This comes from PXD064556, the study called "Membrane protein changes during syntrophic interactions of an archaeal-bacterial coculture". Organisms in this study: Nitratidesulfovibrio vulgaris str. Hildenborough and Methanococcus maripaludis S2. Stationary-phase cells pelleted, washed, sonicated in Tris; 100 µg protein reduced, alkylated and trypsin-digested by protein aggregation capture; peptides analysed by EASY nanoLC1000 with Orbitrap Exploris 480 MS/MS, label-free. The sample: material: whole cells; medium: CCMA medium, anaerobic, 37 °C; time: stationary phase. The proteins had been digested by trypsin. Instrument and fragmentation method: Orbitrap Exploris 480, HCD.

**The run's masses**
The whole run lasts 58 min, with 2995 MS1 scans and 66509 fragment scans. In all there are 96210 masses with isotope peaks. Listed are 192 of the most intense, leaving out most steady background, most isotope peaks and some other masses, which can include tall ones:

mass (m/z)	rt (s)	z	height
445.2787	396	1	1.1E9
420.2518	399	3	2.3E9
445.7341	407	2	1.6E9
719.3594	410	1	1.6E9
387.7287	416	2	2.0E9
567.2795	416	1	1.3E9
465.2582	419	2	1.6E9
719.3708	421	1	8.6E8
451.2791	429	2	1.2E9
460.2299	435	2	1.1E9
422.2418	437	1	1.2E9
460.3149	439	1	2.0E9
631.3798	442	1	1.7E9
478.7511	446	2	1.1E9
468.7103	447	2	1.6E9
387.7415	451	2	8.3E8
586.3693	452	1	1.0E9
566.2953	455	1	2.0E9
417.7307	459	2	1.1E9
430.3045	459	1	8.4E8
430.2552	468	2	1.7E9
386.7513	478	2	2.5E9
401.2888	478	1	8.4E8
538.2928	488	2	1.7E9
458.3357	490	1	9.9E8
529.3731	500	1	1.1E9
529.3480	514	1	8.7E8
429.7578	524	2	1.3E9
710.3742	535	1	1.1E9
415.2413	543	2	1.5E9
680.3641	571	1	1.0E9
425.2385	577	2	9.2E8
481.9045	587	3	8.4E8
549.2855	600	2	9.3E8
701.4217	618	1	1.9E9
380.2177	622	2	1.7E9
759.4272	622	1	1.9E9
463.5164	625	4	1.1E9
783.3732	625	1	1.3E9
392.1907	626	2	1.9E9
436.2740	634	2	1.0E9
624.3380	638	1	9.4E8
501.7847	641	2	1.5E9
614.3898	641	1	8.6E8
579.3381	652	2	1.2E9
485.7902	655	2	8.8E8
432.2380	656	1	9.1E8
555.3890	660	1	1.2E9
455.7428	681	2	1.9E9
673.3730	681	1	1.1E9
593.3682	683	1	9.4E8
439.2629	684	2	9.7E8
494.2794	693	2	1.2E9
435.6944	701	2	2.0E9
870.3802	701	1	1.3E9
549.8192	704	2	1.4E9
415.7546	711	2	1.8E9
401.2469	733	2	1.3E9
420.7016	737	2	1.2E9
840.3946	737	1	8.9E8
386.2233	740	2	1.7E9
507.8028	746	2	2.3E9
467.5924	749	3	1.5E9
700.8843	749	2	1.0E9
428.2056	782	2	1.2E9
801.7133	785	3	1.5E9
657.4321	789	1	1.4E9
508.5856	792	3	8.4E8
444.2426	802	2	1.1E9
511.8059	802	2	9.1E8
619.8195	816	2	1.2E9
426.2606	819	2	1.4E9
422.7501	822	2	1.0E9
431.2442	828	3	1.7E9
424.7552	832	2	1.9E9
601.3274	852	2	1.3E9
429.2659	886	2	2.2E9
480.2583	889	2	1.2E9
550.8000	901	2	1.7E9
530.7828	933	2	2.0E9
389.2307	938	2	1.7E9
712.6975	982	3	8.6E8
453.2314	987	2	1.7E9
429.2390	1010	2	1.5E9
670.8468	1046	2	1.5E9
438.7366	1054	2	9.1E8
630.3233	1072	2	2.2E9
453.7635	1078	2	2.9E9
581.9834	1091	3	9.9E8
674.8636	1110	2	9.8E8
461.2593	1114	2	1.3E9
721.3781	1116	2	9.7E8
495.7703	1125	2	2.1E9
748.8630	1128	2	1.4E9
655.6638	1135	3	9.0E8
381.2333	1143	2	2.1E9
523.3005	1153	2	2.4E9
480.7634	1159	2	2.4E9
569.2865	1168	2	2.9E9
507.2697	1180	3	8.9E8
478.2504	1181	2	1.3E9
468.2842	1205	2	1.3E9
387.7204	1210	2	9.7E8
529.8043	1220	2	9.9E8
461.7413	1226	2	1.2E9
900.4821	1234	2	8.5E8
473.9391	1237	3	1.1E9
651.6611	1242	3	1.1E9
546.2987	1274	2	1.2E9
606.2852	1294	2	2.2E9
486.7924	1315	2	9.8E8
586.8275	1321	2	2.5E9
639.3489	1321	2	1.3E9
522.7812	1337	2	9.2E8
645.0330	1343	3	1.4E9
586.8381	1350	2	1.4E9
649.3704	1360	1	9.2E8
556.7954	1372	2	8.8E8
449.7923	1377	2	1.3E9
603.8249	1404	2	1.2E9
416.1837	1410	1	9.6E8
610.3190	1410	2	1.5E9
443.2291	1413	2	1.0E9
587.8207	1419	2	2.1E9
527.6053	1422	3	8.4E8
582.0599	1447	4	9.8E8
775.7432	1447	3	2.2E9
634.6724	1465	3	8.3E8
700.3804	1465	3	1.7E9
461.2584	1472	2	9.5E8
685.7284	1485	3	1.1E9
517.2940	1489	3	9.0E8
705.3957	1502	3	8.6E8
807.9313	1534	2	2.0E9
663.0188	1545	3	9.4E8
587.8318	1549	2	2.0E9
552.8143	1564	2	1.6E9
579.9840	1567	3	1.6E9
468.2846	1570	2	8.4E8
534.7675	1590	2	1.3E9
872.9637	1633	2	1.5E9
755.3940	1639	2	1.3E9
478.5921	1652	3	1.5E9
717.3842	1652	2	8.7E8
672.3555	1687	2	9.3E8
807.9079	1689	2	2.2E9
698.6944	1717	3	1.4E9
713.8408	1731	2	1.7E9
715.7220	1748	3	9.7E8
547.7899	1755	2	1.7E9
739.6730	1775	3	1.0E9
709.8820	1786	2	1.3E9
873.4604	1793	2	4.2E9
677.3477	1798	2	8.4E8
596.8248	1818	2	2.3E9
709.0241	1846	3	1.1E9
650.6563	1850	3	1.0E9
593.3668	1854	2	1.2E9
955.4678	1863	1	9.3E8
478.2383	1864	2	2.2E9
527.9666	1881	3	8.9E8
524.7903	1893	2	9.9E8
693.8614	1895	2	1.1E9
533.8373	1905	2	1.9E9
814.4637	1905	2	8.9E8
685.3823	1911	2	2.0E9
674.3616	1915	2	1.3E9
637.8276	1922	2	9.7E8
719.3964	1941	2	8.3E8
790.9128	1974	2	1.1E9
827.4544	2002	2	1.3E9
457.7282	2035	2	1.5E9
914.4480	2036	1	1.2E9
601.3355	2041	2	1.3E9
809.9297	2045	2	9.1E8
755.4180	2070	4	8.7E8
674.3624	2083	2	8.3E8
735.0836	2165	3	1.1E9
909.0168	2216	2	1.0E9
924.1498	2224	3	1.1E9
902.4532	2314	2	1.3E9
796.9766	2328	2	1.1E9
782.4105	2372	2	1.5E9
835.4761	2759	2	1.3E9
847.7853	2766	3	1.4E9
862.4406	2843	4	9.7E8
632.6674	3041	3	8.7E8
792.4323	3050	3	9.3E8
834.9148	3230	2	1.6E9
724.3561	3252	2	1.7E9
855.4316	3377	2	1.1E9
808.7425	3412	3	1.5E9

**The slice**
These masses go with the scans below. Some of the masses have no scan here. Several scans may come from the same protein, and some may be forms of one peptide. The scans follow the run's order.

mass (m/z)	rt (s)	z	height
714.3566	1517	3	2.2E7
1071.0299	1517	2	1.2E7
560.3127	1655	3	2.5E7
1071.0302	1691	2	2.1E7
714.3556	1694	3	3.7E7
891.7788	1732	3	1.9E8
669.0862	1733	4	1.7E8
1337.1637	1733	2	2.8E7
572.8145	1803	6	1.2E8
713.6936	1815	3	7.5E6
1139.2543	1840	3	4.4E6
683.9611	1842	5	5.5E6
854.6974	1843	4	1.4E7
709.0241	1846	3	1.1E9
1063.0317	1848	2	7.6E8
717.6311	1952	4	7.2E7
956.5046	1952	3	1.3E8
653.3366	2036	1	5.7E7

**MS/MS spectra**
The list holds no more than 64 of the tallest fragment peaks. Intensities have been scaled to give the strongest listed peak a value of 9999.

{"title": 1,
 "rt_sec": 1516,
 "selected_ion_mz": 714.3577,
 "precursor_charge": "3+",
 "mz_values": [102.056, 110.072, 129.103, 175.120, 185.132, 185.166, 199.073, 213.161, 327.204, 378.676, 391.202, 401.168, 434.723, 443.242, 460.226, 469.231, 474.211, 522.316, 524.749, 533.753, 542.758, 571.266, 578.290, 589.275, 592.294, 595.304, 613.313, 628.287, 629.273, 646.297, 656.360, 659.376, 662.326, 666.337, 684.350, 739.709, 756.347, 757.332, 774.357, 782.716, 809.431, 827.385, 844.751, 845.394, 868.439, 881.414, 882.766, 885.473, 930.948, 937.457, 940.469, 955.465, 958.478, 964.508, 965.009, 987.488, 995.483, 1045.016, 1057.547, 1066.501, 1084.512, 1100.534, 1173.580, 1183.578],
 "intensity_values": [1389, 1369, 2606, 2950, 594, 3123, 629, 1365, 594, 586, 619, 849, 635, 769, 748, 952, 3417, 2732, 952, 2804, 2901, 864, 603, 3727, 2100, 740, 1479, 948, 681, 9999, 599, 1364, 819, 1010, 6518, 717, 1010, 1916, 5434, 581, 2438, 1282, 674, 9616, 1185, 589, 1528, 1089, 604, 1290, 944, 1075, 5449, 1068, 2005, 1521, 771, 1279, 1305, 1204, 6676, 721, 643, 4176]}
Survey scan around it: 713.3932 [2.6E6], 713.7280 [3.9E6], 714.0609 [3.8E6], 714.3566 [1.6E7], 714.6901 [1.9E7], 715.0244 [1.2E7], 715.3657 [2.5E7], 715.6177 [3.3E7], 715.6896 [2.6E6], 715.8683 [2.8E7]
Annotation:
175.120 → y_1 +R
589.275 → y_4 +PW[Oxidation]D
646.297 → y_5 +G
774.357 → y_6 +Q
845.394 → y_7 +A
958.478 → y_8 +I
1057.547 → y_9 +V
613.313 → b_6
684.350 → b_7 +A
391.202 → b_8^2 +P
868.439 → b_9 +S
434.723 → b_9^2
955.465 → b_10 +S
1084.512 → b_11 +E
542.758 → b_11^2
1183.578 → b_12 +V
592.294 → b_12^2
474.211 → y_3-H2O
571.266 → y_4-H2O
628.287 → y_5-H2O
629.273 → y_5-NH3
756.347 → y_6-H2O
757.332 → y_6-NH3
378.676 → y_6-H2O^2
827.385 → y_7-H2O
940.469 → y_8-H2O
595.304 → b_6-H2O
666.337 → b_7-H2O
937.457 → b_10-H2O
469.231 → b_10-H2O^2
1066.501 → b_11-H2O
533.753 → b_11-H2O^2
185.166 → internal VI-CO
213.161 → internal VI
401.168 → internal PSSE
102.056 → immonium E
110.072 → immonium H
Call: GGLHTFAPSSEVIAQGPW[Oxidation]DR
Match confidence: leaning
Other candidates: GGLHTFAPSSEVIAQGP[Oxidation]WDR - doubtful
From: OmpA family protein (DVU_1422, Q72C62, Nitratidesulfovibrio vulgaris), if the peptide is right

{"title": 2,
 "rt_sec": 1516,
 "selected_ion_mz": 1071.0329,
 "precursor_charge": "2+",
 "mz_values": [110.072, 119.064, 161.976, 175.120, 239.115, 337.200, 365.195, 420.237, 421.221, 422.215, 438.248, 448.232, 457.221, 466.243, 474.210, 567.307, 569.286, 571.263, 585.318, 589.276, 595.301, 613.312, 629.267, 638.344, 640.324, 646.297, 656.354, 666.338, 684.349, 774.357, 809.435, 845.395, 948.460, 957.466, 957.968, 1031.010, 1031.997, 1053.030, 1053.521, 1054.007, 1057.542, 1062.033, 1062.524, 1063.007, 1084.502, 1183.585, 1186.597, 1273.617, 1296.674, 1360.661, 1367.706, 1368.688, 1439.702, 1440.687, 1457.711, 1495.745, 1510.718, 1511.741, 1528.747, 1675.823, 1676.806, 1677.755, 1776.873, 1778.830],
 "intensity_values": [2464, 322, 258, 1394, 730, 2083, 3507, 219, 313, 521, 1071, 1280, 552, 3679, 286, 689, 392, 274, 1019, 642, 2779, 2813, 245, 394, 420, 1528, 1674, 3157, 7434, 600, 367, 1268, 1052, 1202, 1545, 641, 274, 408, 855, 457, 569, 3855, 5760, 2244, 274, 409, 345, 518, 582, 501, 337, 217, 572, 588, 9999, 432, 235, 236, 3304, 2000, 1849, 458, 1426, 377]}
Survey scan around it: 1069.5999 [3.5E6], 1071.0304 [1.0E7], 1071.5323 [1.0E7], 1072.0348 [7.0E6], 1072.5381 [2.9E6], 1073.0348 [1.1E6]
Annotation:
175.120 → y_1 +R
589.276 → y_4 +PW[Oxidation]D
646.297 → y_5 +G
774.357 → y_6 +Q
845.395 → y_7 +A
1057.542 → y_9 +VI
1186.597 → y_10 +E
1273.617 → y_11 +S
1360.661 → y_12 +S
1457.711 → y_13 +P
1528.747 → y_14 +A
1675.823 → y_15 +F
1776.873 → y_16 +T
957.466 → y_17^2 +H
365.195 → b_4
466.243 → b_5 +T
613.312 → b_6 +F
684.349 → b_7 +A
1084.502 → b_11
1183.585 → b_12 +V
1296.674 → b_13 +I
1367.706 → b_14 +A
474.210 → y_3-H2O
571.263 → y_4-H2O
629.267 → y_5-NH3
1439.702 → y_13-H2O
1440.687 → y_13-NH3
948.460 → y_17-H2O^2
448.232 → b_5-H2O
595.301 → b_6-H2O
666.338 → b_7-H2O
337.200 → a_4
438.248 → a_5
585.318 → a_6
656.354 → a_7
1062.033 → parent-H2O^2
1062.524 → parent-NH3^2
239.115 → internal HT
457.221 → internal HTFA
110.072 → immonium H
957.968 → y_17^2 isotope
Call: GGLHTFAPSSEVIAQGPW[Oxidation]DR
Match confidence: leaning
Other candidates: GGLHTFAPSSEVIAQGP[Oxidation]WDR - doubtful
From: OmpA family protein (DVU_1422, Q72C62, Nitratidesulfovibrio vulgaris), if the peptide is right

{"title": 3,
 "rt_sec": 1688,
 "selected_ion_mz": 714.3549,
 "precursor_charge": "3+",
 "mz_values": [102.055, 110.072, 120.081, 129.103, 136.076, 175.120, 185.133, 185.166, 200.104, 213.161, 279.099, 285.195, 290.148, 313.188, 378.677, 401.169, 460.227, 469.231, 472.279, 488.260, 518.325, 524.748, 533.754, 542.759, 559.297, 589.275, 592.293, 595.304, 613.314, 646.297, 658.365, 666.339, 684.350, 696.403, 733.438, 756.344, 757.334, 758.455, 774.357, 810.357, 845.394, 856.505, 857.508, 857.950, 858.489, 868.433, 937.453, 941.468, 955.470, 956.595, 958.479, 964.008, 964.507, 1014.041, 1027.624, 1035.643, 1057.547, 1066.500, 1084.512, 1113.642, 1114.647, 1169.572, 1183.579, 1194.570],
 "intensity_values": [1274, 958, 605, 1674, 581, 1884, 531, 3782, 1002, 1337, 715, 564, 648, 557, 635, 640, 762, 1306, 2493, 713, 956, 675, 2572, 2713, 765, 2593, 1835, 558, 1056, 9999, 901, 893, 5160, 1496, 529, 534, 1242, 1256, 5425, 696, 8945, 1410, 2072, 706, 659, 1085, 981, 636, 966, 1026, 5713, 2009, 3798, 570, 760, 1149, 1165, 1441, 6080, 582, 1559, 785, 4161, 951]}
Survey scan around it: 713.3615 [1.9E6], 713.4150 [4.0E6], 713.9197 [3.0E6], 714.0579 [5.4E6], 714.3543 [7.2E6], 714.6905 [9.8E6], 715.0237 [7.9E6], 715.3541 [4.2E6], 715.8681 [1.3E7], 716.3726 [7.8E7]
Annotation:
175.120 → y_1 +R
290.148 → y_2 +D
589.275 → y_4 +PW[Oxidation]
646.297 → y_5 +G
774.357 → y_6 +Q
845.394 → y_7 +A
958.479 → y_8 +I
1057.547 → y_9 +V
613.314 → b_6
684.350 → b_7 +A
868.433 → b_9 +PS
955.470 → b_10 +S
1084.512 → b_11 +E
542.759 → b_11^2
1183.579 → b_12 +V
592.293 → b_12^2
756.344 → y_6-H2O
757.334 → y_6-NH3
378.677 → y_6-H2O^2
1169.572 → y_10-NH3
595.304 → b_6-H2O
666.339 → b_7-H2O
937.453 → b_10-H2O
469.231 → b_10-H2O^2
1066.500 → b_11-H2O
533.754 → b_11-H2O^2
185.166 → internal VI-CO
200.104 → internal AQ
213.161 → internal VI
313.188 → internal IAQ
401.169 → internal PSSE
102.055 → immonium E
110.072 → immonium H
120.081 → immonium F
Call: GGLHTFAPSSEVIAQGPW[Oxidation]DR
Match confidence: leaning
Other candidates: GGLHTFAPSSEVIAQGP[Oxidation]WDR - doubtful
From: OmpA family protein (DVU_1422, Q72C62, Nitratidesulfovibrio vulgaris), if the peptide is right

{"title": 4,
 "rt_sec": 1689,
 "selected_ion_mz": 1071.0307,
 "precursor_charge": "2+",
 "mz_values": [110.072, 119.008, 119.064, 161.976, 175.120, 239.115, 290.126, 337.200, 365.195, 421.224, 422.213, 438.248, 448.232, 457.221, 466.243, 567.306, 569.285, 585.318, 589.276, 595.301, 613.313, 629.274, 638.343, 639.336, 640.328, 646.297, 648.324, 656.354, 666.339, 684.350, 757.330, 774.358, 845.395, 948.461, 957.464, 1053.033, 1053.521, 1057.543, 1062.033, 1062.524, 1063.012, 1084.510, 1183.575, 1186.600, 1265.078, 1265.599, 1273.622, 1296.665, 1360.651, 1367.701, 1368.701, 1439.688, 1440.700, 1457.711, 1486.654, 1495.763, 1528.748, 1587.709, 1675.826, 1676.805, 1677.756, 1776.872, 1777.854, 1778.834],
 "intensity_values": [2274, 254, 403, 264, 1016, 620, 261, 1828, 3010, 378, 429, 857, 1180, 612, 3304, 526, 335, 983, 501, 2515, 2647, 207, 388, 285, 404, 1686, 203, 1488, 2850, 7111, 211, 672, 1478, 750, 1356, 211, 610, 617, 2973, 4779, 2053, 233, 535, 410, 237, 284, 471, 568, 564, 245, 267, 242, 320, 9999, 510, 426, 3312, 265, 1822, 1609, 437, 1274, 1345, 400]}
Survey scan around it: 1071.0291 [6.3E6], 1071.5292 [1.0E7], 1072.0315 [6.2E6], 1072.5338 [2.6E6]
Annotation:
175.120 → y_1 +R
589.276 → y_4 +PW[Oxidation]D
646.297 → y_5 +G
774.358 → y_6 +Q
845.395 → y_7 +A
1057.543 → y_9 +VI
1186.600 → y_10 +E
1273.622 → y_11 +S
1360.651 → y_12 +S
1457.711 → y_13 +P
1528.748 → y_14 +A
1675.826 → y_15 +F
1776.872 → y_16 +T
957.464 → y_17^2 +H
365.195 → b_4
466.243 → b_5 +T
613.313 → b_6 +F
684.350 → b_7 +A
1084.510 → b_11
1183.575 → b_12 +V
1296.665 → b_13 +I
1367.701 → b_14 +A
1495.763 → b_15 +Q
629.274 → y_5-NH3
757.330 → y_6-NH3
1439.688 → y_13-H2O
948.461 → y_17-H2O^2
448.232 → b_5-H2O
595.301 → b_6-H2O
666.339 → b_7-H2O
337.200 → a_4
438.248 → a_5
585.318 → a_6
656.354 → a_7
1062.033 → parent-H2O^2
1062.524 → parent-NH3^2
239.115 → internal HT
457.221 → internal HTFA
110.072 → immonium H
1368.701 → b_14 isotope
1440.700 → y_13-H2O isotope
Call: GGLHTFAPSSEVIAQGPW[Oxidation]DR
Match confidence: leaning
Other candidates: GGLHTFAPSSEVIAQGP[Oxidation]WDR - doubtful
From: OmpA family protein (DVU_1422, Q72C62, Nitratidesulfovibrio vulgaris), if the peptide is right

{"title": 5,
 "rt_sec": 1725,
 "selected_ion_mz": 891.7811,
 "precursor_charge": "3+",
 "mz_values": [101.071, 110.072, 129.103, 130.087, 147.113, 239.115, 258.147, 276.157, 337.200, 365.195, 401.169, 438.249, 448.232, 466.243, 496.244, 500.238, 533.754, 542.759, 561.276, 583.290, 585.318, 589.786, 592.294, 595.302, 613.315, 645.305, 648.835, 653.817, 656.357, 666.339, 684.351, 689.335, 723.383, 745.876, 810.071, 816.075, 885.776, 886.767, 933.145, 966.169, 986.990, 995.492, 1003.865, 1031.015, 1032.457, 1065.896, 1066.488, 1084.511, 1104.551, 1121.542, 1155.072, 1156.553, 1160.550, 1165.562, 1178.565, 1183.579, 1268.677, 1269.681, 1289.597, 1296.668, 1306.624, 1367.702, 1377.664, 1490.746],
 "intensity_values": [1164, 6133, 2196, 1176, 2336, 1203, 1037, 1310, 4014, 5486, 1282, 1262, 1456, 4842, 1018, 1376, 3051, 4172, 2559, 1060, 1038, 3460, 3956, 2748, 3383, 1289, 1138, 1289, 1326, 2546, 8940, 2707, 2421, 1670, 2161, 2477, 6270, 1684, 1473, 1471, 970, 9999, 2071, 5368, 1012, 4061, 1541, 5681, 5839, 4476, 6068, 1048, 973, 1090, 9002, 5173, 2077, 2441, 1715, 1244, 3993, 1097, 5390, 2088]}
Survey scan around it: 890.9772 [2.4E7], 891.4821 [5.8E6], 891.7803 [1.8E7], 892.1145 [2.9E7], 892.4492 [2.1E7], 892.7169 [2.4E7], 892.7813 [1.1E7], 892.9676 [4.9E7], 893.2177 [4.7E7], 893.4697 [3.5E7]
Annotation:
147.113 → y_1 +K
276.157 → y_2 +E
496.244 → y_4 +GY
723.383 → y_6 +RA
1121.542 → y_9 +PWD
561.276 → y_9^2
1178.565 → y_10 +G
589.786 → y_10^2
1306.624 → y_11 +Q
653.817 → y_11^2
1377.664 → y_12 +A
689.335 → y_12^2
1490.746 → y_13 +I
745.876 → y_13^2
995.492 → y_18^2
1031.015 → y_19^2 +A
1104.551 → y_20^2 +F
1155.072 → y_21^2 +T
365.195 → b_4
466.243 → b_5 +T
613.315 → b_6 +F
684.351 → b_7 +A
1084.511 → b_11
542.759 → b_11^2
1183.579 → b_12 +V
592.294 → b_12^2
1296.668 → b_13 +I
648.835 → b_13^2
1367.702 → b_14 +A
129.103 → y_1-H2O
130.087 → y_1-NH3
258.147 → y_2-H2O
1160.550 → y_10-H2O
1289.597 → y_11-NH3
645.305 → y_11-NH3^2
448.232 → b_5-H2O
595.302 → b_6-H2O
666.339 → b_7-H2O
533.754 → b_11-H2O^2
1165.562 → b_12-H2O
583.290 → b_12-H2O^2
337.200 → a_4
438.249 → a_5
585.318 → a_6
656.357 → a_7
1268.677 → a_13
885.776 → parent-H2O^3
239.115 → internal HT
401.169 → internal PSSE
500.238 → internal PSSEV
101.071 → immonium Q
110.072 → immonium H
1269.681 → a_13 isotope
Call: GGLHTFAPSSEVIAQGPWDRAGYEK
Match confidence: confident
From: OmpA family protein (DVU_1422, Q72C62, Nitratidesulfovibrio vulgaris)

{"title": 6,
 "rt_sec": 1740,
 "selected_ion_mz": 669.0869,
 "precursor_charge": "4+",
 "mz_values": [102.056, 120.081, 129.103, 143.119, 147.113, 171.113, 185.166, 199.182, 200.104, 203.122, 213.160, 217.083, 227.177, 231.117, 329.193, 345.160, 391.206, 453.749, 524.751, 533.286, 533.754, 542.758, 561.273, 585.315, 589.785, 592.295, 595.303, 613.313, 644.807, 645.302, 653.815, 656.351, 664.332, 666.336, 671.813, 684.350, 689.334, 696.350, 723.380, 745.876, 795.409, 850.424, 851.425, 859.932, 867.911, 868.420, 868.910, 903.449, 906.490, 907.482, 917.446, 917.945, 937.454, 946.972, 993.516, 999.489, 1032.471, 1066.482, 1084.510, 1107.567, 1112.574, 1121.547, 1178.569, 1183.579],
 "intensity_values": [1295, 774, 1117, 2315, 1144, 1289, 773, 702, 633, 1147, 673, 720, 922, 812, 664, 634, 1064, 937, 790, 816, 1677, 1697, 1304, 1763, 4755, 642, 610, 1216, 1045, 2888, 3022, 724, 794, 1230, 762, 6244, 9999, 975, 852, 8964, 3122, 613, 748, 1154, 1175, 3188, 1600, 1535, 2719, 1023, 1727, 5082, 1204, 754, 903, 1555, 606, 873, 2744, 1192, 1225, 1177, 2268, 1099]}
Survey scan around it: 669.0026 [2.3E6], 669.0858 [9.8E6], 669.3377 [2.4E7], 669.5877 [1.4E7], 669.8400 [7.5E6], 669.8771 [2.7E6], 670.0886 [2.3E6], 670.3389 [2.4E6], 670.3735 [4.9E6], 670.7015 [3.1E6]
Same neutral mass as scan 5, at another charge and at about the same time. Shared peaks include that scan's y_6, y_9, y_9^2, y_10, y_10^2, y_11^2, y_12^2 and y_13^2.
Annotation:
147.113 → y_1 +K
723.380 → y_6
1121.547 → y_9 +PWD
561.273 → y_9^2
1178.569 → y_10 +G
589.785 → y_10^2
653.815 → y_11^2 +Q
689.334 → y_12^2 +A
745.876 → y_13^2 +I
795.409 → y_14^2 +V
859.932 → y_15^2 +E
903.449 → y_16^2 +S
946.972 → y_17^2 +S
613.313 → b_6
684.350 → b_7 +A
391.206 → b_8^2 +P
1084.510 → b_11 +SSE
542.758 → b_11^2
1183.579 → b_12 +V
592.295 → b_12^2
129.103 → y_1-H2O
644.807 → y_11-H2O^2
645.302 → y_11-NH3^2
851.425 → y_15-NH3^2
595.303 → b_6-H2O
666.336 → b_7-H2O
850.424 → b_9-H2O
937.454 → b_10-H2O
533.754 → b_11-H2O^2
585.315 → a_6
656.351 → a_7
143.119 → internal GL-CO
171.113 → internal GL
185.166 → internal VI-CO
200.104 → internal AQ
213.160 → internal VI
217.083 → internal SE
102.056 → immonium E
120.081 → immonium F
Call: GGLHTFAPSSEVIAQGPWDRAGYEK
Match confidence: confident
From: OmpA family protein (DVU_1422, Q72C62, Nitratidesulfovibrio vulgaris)

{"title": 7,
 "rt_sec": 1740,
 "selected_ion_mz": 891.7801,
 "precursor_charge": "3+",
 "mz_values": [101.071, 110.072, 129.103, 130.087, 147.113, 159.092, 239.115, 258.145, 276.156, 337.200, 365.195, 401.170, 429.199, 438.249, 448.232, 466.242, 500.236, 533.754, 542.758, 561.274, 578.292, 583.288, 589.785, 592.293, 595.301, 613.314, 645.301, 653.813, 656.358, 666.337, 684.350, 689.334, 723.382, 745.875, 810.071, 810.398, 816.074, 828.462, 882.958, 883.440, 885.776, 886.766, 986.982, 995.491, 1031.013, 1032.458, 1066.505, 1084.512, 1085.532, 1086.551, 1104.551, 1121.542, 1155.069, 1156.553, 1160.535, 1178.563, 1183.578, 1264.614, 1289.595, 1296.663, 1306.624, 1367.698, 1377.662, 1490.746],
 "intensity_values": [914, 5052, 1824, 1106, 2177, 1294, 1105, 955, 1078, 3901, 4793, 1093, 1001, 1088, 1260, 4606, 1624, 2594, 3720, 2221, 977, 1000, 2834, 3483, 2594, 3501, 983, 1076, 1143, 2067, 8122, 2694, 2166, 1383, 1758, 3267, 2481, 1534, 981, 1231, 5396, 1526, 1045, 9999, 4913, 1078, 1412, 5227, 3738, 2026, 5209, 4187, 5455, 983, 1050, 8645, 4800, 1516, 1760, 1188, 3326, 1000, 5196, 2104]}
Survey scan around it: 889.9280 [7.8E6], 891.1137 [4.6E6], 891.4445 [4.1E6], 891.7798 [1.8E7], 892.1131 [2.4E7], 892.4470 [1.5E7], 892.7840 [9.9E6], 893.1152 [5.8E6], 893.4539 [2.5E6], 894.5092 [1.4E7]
Same neutral mass as scan 6, in a different charge state and at about the same time. The peaks in common include scan 6's y_6, y_9, y_9^2, y_10, y_10^2, y_11^2, y_12^2 and y_13^2.
Annotation:
147.113 → y_1 +K
276.156 → y_2 +E
723.382 → y_6
1121.542 → y_9 +PWD
561.274 → y_9^2
1178.563 → y_10 +G
589.785 → y_10^2
1306.624 → y_11 +Q
653.813 → y_11^2
1377.662 → y_12 +A
689.334 → y_12^2
1490.746 → y_13 +I
745.875 → y_13^2
995.491 → y_18^2
1031.013 → y_19^2 +A
1104.551 → y_20^2 +F
1155.069 → y_21^2 +T
365.195 → b_4
466.242 → b_5 +T
613.314 → b_6 +F
684.350 → b_7 +A
1084.512 → b_11
542.758 → b_11^2
1183.578 → b_12 +V
592.293 → b_12^2
1296.663 → b_13 +I
1367.698 → b_14 +A
129.103 → y_1-H2O
130.087 → y_1-NH3
258.145 → y_2-H2O
1289.595 → y_11-NH3
645.301 → y_11-NH3^2
986.982 → y_18-NH3^2
448.232 → b_5-H2O
595.301 → b_6-H2O
666.337 → b_7-H2O
1066.505 → b_11-H2O
533.754 → b_11-H2O^2
583.288 → b_12-H2O^2
337.200 → a_4
438.249 → a_5
656.358 → a_7
885.776 → parent-H2O^3
239.115 → internal HT
401.170 → internal PSSE
500.236 → internal PSSEV
101.071 → immonium Q
110.072 → immonium H
159.092 → immonium W
Call: GGLHTFAPSSEVIAQGPWDRAGYEK
Match confidence: confident
From: OmpA family protein (DVU_1422, Q72C62, Nitratidesulfovibrio vulgaris)

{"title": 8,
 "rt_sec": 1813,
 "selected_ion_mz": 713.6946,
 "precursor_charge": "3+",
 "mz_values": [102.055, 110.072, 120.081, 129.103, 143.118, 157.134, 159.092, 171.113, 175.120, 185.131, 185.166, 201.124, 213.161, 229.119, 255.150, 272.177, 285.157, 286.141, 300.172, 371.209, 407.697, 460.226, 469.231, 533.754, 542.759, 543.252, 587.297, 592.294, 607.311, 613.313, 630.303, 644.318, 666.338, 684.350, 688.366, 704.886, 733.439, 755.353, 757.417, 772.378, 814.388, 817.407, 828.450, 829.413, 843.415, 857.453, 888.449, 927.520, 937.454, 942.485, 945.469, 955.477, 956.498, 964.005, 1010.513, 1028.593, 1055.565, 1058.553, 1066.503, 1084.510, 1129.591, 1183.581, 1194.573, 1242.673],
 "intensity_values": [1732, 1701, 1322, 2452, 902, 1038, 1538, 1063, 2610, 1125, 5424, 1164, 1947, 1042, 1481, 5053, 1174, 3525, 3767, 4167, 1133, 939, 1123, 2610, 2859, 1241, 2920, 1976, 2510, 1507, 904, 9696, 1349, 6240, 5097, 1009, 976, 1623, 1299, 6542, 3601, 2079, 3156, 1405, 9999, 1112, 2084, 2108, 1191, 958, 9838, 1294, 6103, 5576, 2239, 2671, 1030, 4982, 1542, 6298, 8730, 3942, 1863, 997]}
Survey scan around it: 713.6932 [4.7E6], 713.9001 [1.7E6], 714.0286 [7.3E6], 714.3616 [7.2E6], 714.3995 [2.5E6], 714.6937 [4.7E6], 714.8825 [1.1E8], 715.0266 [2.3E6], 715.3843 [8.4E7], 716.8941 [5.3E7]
Annotation: no assignments
Call: unknown

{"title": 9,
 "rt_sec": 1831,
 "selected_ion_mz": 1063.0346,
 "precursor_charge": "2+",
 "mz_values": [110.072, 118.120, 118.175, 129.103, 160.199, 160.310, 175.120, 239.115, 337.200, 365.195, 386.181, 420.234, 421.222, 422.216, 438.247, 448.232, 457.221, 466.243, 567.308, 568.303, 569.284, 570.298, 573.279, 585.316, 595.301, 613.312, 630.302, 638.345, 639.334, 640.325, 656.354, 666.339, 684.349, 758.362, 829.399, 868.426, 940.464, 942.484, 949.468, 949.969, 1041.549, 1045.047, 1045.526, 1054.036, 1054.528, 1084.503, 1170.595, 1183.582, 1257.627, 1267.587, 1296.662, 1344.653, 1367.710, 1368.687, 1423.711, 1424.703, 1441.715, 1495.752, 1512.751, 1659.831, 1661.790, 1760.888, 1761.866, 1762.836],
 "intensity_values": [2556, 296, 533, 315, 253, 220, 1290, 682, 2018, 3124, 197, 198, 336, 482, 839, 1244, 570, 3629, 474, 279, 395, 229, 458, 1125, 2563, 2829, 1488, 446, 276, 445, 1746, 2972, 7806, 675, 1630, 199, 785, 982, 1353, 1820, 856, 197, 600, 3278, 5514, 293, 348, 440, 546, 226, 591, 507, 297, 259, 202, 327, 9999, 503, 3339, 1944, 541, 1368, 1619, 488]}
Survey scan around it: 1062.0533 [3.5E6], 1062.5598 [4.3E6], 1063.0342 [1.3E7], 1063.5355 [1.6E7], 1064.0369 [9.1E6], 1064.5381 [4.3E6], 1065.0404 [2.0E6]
Compared with scan 7, the neutral mass is about 548.26 Da lighter. Recurring here: that scan's b_4, b_5, b_6, b_7, b_11, b_12, b_13 and b_14. Shifted by that mass: scan 7's y_6 to 175.120 (y_1 here), y_9 to 573.279 (y_4 here), y_10 to 630.302 (y_5 here), y_11 to 758.362 (y_6 here), y_12 to 829.399 (y_7 here).
Annotation:
175.120 → y_1 +R
573.279 → y_4 +PWD
630.302 → y_5 +G
758.362 → y_6 +Q
829.399 → y_7 +A
942.484 → y_8 +I
1041.549 → y_9 +V
1170.595 → y_10 +E
1257.627 → y_11 +S
1344.653 → y_12 +S
1441.715 → y_13 +P
1512.751 → y_14 +A
1659.831 → y_15 +F
949.468 → y_17^2 +HT
365.195 → b_4
466.243 → b_5 +T
613.312 → b_6 +F
684.349 → b_7 +A
1084.503 → b_11
1183.582 → b_12 +V
1296.662 → b_13 +I
1367.710 → b_14 +A
1495.752 → b_15 +Q
1423.711 → y_13-H2O
940.464 → y_17-H2O^2
448.232 → b_5-H2O
595.301 → b_6-H2O
666.339 → b_7-H2O
337.200 → a_4
438.247 → a_5
585.316 → a_6
656.354 → a_7
1054.528 → parent-NH3^2
239.115 → internal HT
386.181 → internal HTF
457.221 → internal HTFA
110.072 → immonium H
949.969 → y_17^2 isotope
1424.703 → y_13-H2O isotope
Call: GGLHTFAPSSEVIAQGPWDR
Match confidence: confident
From: OmpA family protein (DVU_1422, Q72C62, Nitratidesulfovibrio vulgaris)

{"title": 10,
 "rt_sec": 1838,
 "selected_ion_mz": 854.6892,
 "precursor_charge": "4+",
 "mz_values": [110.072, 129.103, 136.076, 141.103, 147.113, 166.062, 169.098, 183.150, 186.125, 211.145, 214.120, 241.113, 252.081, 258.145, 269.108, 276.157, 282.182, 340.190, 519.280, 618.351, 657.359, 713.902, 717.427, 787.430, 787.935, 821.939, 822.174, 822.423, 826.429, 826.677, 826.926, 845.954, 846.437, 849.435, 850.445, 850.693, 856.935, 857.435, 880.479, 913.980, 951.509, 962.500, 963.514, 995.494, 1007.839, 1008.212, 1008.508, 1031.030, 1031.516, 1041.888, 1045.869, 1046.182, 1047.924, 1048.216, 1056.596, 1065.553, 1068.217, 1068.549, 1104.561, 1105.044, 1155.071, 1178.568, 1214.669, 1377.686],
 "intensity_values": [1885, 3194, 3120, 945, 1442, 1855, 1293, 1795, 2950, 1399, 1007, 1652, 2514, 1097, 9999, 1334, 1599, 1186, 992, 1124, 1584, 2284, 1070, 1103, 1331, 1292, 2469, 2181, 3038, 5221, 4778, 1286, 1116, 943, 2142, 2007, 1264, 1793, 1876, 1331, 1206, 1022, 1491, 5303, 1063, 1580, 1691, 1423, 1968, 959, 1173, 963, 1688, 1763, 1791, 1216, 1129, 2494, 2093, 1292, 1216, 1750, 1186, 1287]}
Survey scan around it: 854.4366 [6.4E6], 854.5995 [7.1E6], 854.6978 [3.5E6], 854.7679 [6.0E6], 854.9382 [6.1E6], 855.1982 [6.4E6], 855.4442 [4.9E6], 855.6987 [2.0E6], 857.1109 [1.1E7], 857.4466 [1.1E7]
Relative to scan 5, this peptide measures about 742.41 Da heavier. Shared peaks include that scan's y_1, y_2, y_10, y_18^2 and y_21^2. Shifted by that mass, divided by the ion's charge: that scan's b_11^2 to 913.980 (b_18^2 here), b_12^2 to 963.514 (b_19^2 here).
Annotation:
147.113 → y_1 +K
276.157 → y_2 +E
1178.568 → y_10
995.494 → y_18^2
1155.071 → y_21^2 +TFA
1007.839 → y_28^3
826.429 → y_31^4 +PAL
211.145 → b_2 +IP
282.182 → b_3 +A
713.902 → b_14^2
913.980 → b_18^2
963.514 → b_19^2 +V
129.103 → y_1-H2O
258.145 → y_2-H2O
183.150 → a_2
850.445 → parent-NH3^4
110.072 → immonium H
136.076 → immonium Y
826.677 → y_31^4 isotope
826.926 → y_31^4 2nd isotope
850.693 → parent-NH3^4 isotope
Call: IPALGYKGGLHTFAPSSEVIAQGPWDRAGYEK
Match confidence: fairly confident
From: OmpA family protein (DVU_1422, Q72C62, Nitratidesulfovibrio vulgaris)

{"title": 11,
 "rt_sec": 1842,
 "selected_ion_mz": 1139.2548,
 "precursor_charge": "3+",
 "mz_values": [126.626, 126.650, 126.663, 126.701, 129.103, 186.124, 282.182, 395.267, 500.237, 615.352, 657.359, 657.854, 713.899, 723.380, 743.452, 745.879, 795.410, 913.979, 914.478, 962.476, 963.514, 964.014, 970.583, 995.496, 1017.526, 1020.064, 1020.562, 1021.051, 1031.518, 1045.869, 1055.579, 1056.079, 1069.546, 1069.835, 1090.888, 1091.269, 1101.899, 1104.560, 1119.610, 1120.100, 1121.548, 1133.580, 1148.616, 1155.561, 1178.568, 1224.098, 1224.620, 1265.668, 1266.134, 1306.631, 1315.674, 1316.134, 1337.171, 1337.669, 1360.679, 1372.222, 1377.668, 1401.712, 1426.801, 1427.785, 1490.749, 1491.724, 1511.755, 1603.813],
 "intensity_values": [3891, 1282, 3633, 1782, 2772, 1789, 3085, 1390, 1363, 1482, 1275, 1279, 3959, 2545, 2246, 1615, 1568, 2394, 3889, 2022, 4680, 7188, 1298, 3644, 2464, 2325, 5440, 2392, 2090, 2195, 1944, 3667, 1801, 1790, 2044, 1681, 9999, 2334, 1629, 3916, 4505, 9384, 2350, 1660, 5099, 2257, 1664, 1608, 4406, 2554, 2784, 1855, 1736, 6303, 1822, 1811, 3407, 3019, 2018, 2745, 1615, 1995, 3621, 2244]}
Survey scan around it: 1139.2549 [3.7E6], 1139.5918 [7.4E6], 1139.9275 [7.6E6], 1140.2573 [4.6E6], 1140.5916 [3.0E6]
Same neutral mass as scan 10, at another charge and at about the same time. The peaks in common include scan 10's b_3, b_14^2, b_18^2, b_19^2, y_10 and y_18^2.
Annotation:
723.380 → y_6
1121.548 → y_9 +PWD
1178.568 → y_10 +G
1306.631 → y_11 +Q
1377.668 → y_12 +A
1490.749 → y_13 +I
745.879 → y_13^2
795.410 → y_14^2 +V
995.496 → y_18^2
1104.560 → y_20^2 +FA
1337.171 → y_25^2
282.182 → b_3 +IPA
395.267 → b_4 +L
615.352 → b_6 +GY
743.452 → b_7 +K
970.583 → b_10 +GGL
1426.801 → b_14
713.899 → b_14^2
913.979 → b_18^2
963.514 → b_19^2 +V
1020.064 → b_20^2 +I
1055.579 → b_21^2 +A
1119.610 → b_22^2 +Q
129.103 → y_1-H2O
1133.580 → parent-NH3^3
500.237 → internal PSSEV
914.478 → b_18^2 isotope
964.014 → b_19^2 isotope
1020.562 → b_20^2 isotope
1056.079 → b_21^2 isotope
Call: IPALGYKGGLHTFAPSSEVIAQGPWDRAGYEK
Match confidence: fairly confident
From: OmpA family protein (DVU_1422, Q72C62, Nitratidesulfovibrio vulgaris)

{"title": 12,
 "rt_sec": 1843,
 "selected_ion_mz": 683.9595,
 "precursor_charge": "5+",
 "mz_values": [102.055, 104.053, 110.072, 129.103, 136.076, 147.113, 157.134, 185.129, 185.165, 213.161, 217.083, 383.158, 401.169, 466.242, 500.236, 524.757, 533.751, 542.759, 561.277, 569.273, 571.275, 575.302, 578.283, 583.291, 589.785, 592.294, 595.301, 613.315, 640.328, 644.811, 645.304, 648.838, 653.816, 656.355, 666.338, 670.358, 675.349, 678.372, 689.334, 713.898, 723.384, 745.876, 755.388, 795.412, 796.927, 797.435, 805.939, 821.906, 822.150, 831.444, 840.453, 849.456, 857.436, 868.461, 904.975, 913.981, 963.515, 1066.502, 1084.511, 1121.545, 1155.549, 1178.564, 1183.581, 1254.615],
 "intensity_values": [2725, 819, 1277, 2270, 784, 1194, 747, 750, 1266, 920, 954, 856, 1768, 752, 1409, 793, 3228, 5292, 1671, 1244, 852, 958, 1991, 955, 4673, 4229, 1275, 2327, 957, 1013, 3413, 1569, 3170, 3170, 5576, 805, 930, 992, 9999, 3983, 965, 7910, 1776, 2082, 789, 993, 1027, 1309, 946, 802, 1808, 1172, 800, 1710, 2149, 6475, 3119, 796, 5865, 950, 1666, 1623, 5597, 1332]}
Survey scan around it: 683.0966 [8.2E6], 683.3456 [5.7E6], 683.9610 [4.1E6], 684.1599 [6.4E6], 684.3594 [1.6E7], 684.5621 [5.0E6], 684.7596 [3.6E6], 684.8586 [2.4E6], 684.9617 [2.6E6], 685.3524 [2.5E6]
Same neutral mass as scan 11, in a different charge state and at about the same time. The peaks in common include scan 11's b_14^2, b_18^2, b_19^2, y_6, y_9, y_10, y_13^2 and y_14^2.
Annotation:
147.113 → y_1 +K
723.384 → y_6
1121.545 → y_9 +PWD
561.277 → y_9^2
1178.564 → y_10 +G
589.785 → y_10^2
653.816 → y_11^2 +Q
689.334 → y_12^2 +A
745.876 → y_13^2 +I
795.412 → y_14^2 +V
713.898 → b_14^2
805.939 → b_16^2 +PS
849.456 → b_17^2 +S
913.981 → b_18^2 +E
963.515 → b_19^2 +V
129.103 → y_1-H2O
644.811 → y_11-H2O^2
645.304 → y_11-NH3^2
797.435 → b_16-NH3^2
904.975 → b_18-H2O^2
157.134 → internal AL-CO
185.129 → internal AL
185.165 → internal VI-CO
213.161 → internal VI
217.083 → internal SE
401.169 → internal PSSE
500.236 → internal PSSEV
102.055 → immonium E
110.072 → immonium H
136.076 → immonium Y
Call: IPALGYKGGLHTFAPSSEVIAQGPWDRAGYEK
Match confidence: fairly confident
From: OmpA family protein (DVU_1422, Q72C62, Nitratidesulfovibrio vulgaris)

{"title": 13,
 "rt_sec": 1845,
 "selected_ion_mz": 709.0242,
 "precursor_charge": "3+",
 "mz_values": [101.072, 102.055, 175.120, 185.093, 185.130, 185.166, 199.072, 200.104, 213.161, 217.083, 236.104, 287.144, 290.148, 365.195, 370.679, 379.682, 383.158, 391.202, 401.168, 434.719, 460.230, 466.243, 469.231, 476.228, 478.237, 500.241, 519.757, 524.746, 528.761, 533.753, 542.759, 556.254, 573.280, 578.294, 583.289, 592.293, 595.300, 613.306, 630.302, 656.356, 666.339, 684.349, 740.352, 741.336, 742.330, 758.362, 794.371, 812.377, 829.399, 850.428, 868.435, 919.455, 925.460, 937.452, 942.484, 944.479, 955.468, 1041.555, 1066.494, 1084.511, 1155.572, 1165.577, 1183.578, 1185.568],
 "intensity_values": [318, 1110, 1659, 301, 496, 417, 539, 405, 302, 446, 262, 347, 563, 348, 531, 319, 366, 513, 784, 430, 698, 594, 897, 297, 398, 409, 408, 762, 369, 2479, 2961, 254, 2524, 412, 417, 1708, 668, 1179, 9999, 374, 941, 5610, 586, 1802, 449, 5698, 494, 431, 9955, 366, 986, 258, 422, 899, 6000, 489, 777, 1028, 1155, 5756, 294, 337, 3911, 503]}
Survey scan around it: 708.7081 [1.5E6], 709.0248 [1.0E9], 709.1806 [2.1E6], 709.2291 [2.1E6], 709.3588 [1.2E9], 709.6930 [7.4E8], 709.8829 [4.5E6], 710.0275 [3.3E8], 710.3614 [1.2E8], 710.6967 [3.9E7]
The same neutral mass as scan 9, at another charge and at about the same time. The peaks in common include scan 9's b_12, y_1, y_4, y_5, y_6, y_7, y_8 and y_9.
Annotation:
175.120 → y_1 +R
290.148 → y_2 +D
476.228 → y_3 +W
573.280 → y_4 +P
287.144 → y_4^2
630.302 → y_5 +G
758.362 → y_6 +Q
379.682 → y_6^2
829.399 → y_7 +A
942.484 → y_8 +I
1041.555 → y_9 +V
365.195 → b_4
466.243 → b_5 +T
613.306 → b_6 +F
684.349 → b_7 +A
391.202 → b_8^2 +P
868.435 → b_9 +S
434.719 → b_9^2
955.468 → b_10 +S
478.237 → b_10^2
1084.511 → b_11 +E
542.759 → b_11^2
1183.578 → b_12 +V
592.293 → b_12^2
556.254 → y_4-NH3
740.352 → y_6-H2O
741.336 → y_6-NH3
370.679 → y_6-H2O^2
812.377 → y_7-NH3
925.460 → y_8-NH3
595.300 → b_6-H2O
666.339 → b_7-H2O
850.428 → b_9-H2O
937.452 → b_10-H2O
469.231 → b_10-H2O^2
1066.494 → b_11-H2O
533.753 → b_11-H2O^2
1165.577 → b_12-H2O
583.289 → b_12-H2O^2
656.356 → a_7
185.093 → internal PS
185.130 → internal IA
185.166 → internal VI-CO
199.072 → internal SE-H2O
200.104 → internal AQ
213.161 → internal VI
217.083 → internal SE
401.168 → internal PSSE
500.241 → internal PSSEV
101.072 → immonium Q
102.055 → immonium E
Call: GGLHTFAPSSEVIAQGPWDR
Match confidence: confident
From: OmpA family protein (DVU_1422, Q72C62, Nitratidesulfovibrio vulgaris)

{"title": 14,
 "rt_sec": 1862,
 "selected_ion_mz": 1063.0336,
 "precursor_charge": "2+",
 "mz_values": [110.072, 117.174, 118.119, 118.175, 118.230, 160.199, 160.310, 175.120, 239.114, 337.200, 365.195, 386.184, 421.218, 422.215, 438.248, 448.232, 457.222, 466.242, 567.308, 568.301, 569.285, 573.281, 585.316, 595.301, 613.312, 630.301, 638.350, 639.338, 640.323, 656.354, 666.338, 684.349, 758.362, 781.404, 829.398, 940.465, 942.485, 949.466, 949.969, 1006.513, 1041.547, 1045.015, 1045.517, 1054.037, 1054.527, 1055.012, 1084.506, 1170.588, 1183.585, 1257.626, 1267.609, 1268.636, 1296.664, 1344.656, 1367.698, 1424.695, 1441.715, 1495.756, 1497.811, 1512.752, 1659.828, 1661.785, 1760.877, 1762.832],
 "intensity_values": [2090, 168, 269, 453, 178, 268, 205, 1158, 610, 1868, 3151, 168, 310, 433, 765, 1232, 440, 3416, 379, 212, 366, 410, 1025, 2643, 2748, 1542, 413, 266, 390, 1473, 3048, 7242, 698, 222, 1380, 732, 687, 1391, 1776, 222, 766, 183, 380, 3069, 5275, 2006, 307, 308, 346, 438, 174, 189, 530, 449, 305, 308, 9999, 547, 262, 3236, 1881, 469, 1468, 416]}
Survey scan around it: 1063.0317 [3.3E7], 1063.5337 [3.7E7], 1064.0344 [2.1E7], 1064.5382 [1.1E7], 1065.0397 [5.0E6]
The same neutral mass as scan 13, in a different charge state and at about the same time. The peaks in common include scan 13's b_12, y_1, y_4, y_5, y_6, y_7, y_8 and y_9.
Annotation:
175.120 → y_1 +R
573.281 → y_4 +PWD
630.301 → y_5 +G
758.362 → y_6 +Q
829.398 → y_7 +A
942.485 → y_8 +I
1041.547 → y_9 +V
1170.588 → y_10 +E
1257.626 → y_11 +S
1344.656 → y_12 +S
1441.715 → y_13 +P
1512.752 → y_14 +A
1659.828 → y_15 +F
1760.877 → y_16 +T
949.466 → y_17^2 +H
365.195 → b_4
466.242 → b_5 +T
613.312 → b_6 +F
684.349 → b_7 +A
781.404 → b_8 +P
1084.506 → b_11 +SSE
1183.585 → b_12 +V
1296.664 → b_13 +I
1367.698 → b_14 +A
1495.756 → b_15 +Q
1424.695 → y_13-NH3
940.465 → y_17-H2O^2
448.232 → b_5-H2O
595.301 → b_6-H2O
666.338 → b_7-H2O
337.200 → a_4
438.248 → a_5
585.316 → a_6
656.354 → a_7
1054.037 → parent-H2O^2
1054.527 → parent-NH3^2
239.114 → internal HT
386.184 → internal HTF
457.222 → internal HTFA
110.072 → immonium H
949.969 → y_17^2 isotope
Call: GGLHTFAPSSEVIAQGPWDR
Match confidence: confident
From: OmpA family protein (DVU_1422, Q72C62, Nitratidesulfovibrio vulgaris)

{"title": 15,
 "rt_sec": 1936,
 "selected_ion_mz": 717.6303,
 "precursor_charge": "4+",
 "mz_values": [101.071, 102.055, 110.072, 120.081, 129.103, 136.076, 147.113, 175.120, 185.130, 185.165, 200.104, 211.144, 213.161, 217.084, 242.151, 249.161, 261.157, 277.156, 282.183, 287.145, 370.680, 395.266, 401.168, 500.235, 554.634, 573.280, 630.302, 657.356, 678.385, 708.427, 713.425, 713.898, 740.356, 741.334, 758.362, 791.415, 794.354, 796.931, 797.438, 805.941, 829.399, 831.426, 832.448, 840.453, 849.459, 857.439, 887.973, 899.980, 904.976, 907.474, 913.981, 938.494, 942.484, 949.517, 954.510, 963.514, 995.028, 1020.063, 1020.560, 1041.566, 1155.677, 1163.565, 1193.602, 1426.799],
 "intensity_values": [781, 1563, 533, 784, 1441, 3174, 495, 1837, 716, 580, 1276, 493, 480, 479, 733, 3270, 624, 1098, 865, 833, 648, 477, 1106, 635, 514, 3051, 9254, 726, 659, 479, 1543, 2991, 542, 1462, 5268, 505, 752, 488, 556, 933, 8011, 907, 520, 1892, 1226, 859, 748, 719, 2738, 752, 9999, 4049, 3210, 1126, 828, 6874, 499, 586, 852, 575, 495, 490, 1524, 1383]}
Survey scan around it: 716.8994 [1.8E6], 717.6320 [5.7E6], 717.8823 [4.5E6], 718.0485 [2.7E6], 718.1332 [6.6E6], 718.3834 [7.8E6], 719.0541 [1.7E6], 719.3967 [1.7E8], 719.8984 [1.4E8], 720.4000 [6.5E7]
Relative to scan 10, this peptide measures about 548.24 Da lighter. The peaks in common include scan 10's b_2, b_3, b_14^2, b_18^2 and b_19^2.
Annotation:
175.120 → y_1 +R
573.280 → y_4 +PWD
287.145 → y_4^2
630.302 → y_5 +G
758.362 → y_6 +Q
829.399 → y_7 +A
942.484 → y_8 +I
211.144 → b_2 +IP
282.183 → b_3 +A
395.266 → b_4 +L
678.385 → b_13^2
1426.799 → b_14 +A
713.898 → b_14^2
805.941 → b_16^2 +PS
849.459 → b_17^2 +S
913.981 → b_18^2 +E
963.514 → b_19^2 +V
1020.063 → b_20^2 +I
740.356 → y_6-H2O
741.334 → y_6-NH3
370.680 → y_6-H2O^2
796.931 → b_16-H2O^2
797.438 → b_16-NH3^2
904.976 → b_18-H2O^2
954.510 → b_19-H2O^2
185.130 → internal AL
185.165 → internal VI-CO
200.104 → internal AQ
213.161 → internal VI
217.084 → internal SE
242.151 → internal ALG
401.168 → internal PSSE
500.235 → internal PSSEV
101.071 → immonium Q
102.055 → immonium E
110.072 → immonium H
120.081 → immonium F
136.076 → immonium Y
1020.560 → b_20^2 isotope
Call: IPALGYKGGLHTFAPSSEVIAQGPWDR
Match confidence: confident
From: OmpA family protein (DVU_1422, Q72C62, Nitratidesulfovibrio vulgaris)

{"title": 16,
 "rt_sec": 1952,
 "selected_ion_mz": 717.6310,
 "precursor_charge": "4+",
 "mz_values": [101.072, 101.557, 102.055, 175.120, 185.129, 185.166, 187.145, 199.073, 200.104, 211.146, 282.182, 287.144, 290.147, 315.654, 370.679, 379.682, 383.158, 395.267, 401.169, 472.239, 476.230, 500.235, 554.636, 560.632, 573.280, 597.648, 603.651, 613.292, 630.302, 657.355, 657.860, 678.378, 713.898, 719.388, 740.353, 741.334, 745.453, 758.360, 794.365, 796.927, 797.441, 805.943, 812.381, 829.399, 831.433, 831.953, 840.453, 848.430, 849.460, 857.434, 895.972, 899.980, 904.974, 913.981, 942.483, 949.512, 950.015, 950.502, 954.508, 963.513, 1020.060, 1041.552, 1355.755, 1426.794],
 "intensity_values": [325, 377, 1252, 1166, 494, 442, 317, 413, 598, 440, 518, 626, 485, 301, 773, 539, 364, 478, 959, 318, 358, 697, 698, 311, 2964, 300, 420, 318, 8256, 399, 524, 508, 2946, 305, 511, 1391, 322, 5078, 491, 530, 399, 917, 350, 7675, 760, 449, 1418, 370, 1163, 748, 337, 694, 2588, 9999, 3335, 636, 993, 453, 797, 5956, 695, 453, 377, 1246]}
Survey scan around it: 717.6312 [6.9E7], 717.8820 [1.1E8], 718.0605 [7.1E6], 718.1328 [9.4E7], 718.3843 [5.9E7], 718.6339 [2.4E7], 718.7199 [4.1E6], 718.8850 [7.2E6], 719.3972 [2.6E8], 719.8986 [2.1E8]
The same precursor as scan 15 and at about the same time. The peaks in common include scan 15's b_20^2, y_1, y_4, y_4^2, y_5, y_6, y_7 and y_8.
Annotation:
175.120 → y_1 +R
290.147 → y_2 +D
476.230 → y_3 +W
573.280 → y_4 +P
287.144 → y_4^2
630.302 → y_5 +G
315.654 → y_5^2
758.360 → y_6 +Q
379.682 → y_6^2
829.399 → y_7 +A
942.483 → y_8 +I
1041.552 → y_9 +V
211.146 → b_2 +IP
282.182 → b_3 +A
395.267 → b_4 +L
1355.755 → b_13
678.378 → b_13^2
1426.794 → b_14 +A
713.898 → b_14^2
805.943 → b_16^2 +PS
849.460 → b_17^2 +S
913.981 → b_18^2 +E
963.513 → b_19^2 +V
1020.060 → b_20^2 +I
740.353 → y_6-H2O
741.334 → y_6-NH3
370.679 → y_6-H2O^2
904.974 → b_18-H2O^2
954.508 → b_19-H2O^2
185.129 → internal AL
200.104 → internal AQ
401.169 → internal PSSE
500.235 → internal PSSEV
101.072 → immonium Q
102.055 → immonium E
Call: IPALGYKGGLHTFAPSSEVIAQGPWDR
Match confidence: confident
From: OmpA family protein (DVU_1422, Q72C62, Nitratidesulfovibrio vulgaris)

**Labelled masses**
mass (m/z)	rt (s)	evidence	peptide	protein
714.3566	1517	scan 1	GGLHTFAPSSEVIAQGPW[Oxidation]DR (uncertain)	OmpA family protein (Q72C62), if the peptide is right
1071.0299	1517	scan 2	GGLHTFAPSSEVIAQGPW[Oxidation]DR (uncertain)	OmpA family protein (Q72C62), if the peptide is right
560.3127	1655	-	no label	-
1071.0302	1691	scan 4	GGLHTFAPSSEVIAQGPW[Oxidation]DR (uncertain)	OmpA family protein (Q72C62), if the peptide is right
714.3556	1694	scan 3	GGLHTFAPSSEVIAQGPW[Oxidation]DR (uncertain)	OmpA family protein (Q72C62), if the peptide is right
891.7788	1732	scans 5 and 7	GGLHTFAPSSEVIAQGPWDRAGYEK	OmpA family protein (Q72C62)
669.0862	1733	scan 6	GGLHTFAPSSEVIAQGPWDRAGYEK	OmpA family protein (Q72C62)
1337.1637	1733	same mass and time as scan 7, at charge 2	GGLHTFAPSSEVIAQGPWDRAGYEK	OmpA family protein (Q72C62)
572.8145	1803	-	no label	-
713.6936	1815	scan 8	no label	-
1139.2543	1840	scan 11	IPALGYKGGLHTFAPSSEVIAQGPWDRAGYEK	OmpA family protein (Q72C62)
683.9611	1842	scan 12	IPALGYKGGLHTFAPSSEVIAQGPWDRAGYEK	OmpA family protein (Q72C62)
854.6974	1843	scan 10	IPALGYKGGLHTFAPSSEVIAQGPWDRAGYEK	OmpA family protein (Q72C62)
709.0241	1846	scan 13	GGLHTFAPSSEVIAQGPWDR	OmpA family protein (Q72C62)
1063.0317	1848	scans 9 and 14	GGLHTFAPSSEVIAQGPWDR	OmpA family protein (Q72C62)
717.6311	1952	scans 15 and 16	IPALGYKGGLHTFAPSSEVIAQGPWDR	OmpA family protein (Q72C62)
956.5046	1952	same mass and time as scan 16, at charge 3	IPALGYKGGLHTFAPSSEVIAQGPWDR	OmpA family protein (Q72C62)
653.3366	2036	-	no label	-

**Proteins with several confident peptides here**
- Scans 5, 6, 7, 9, 10, 11, 12, 13, 14, 15 and 16: 4 peptides of OmpA family protein (DVU_1422, Q72C62, Nitratidesulfovibrio vulgaris). These scans cover residues 86-117 of its 357 residues. Scans 1, 2, 3 and 4 may belong here too.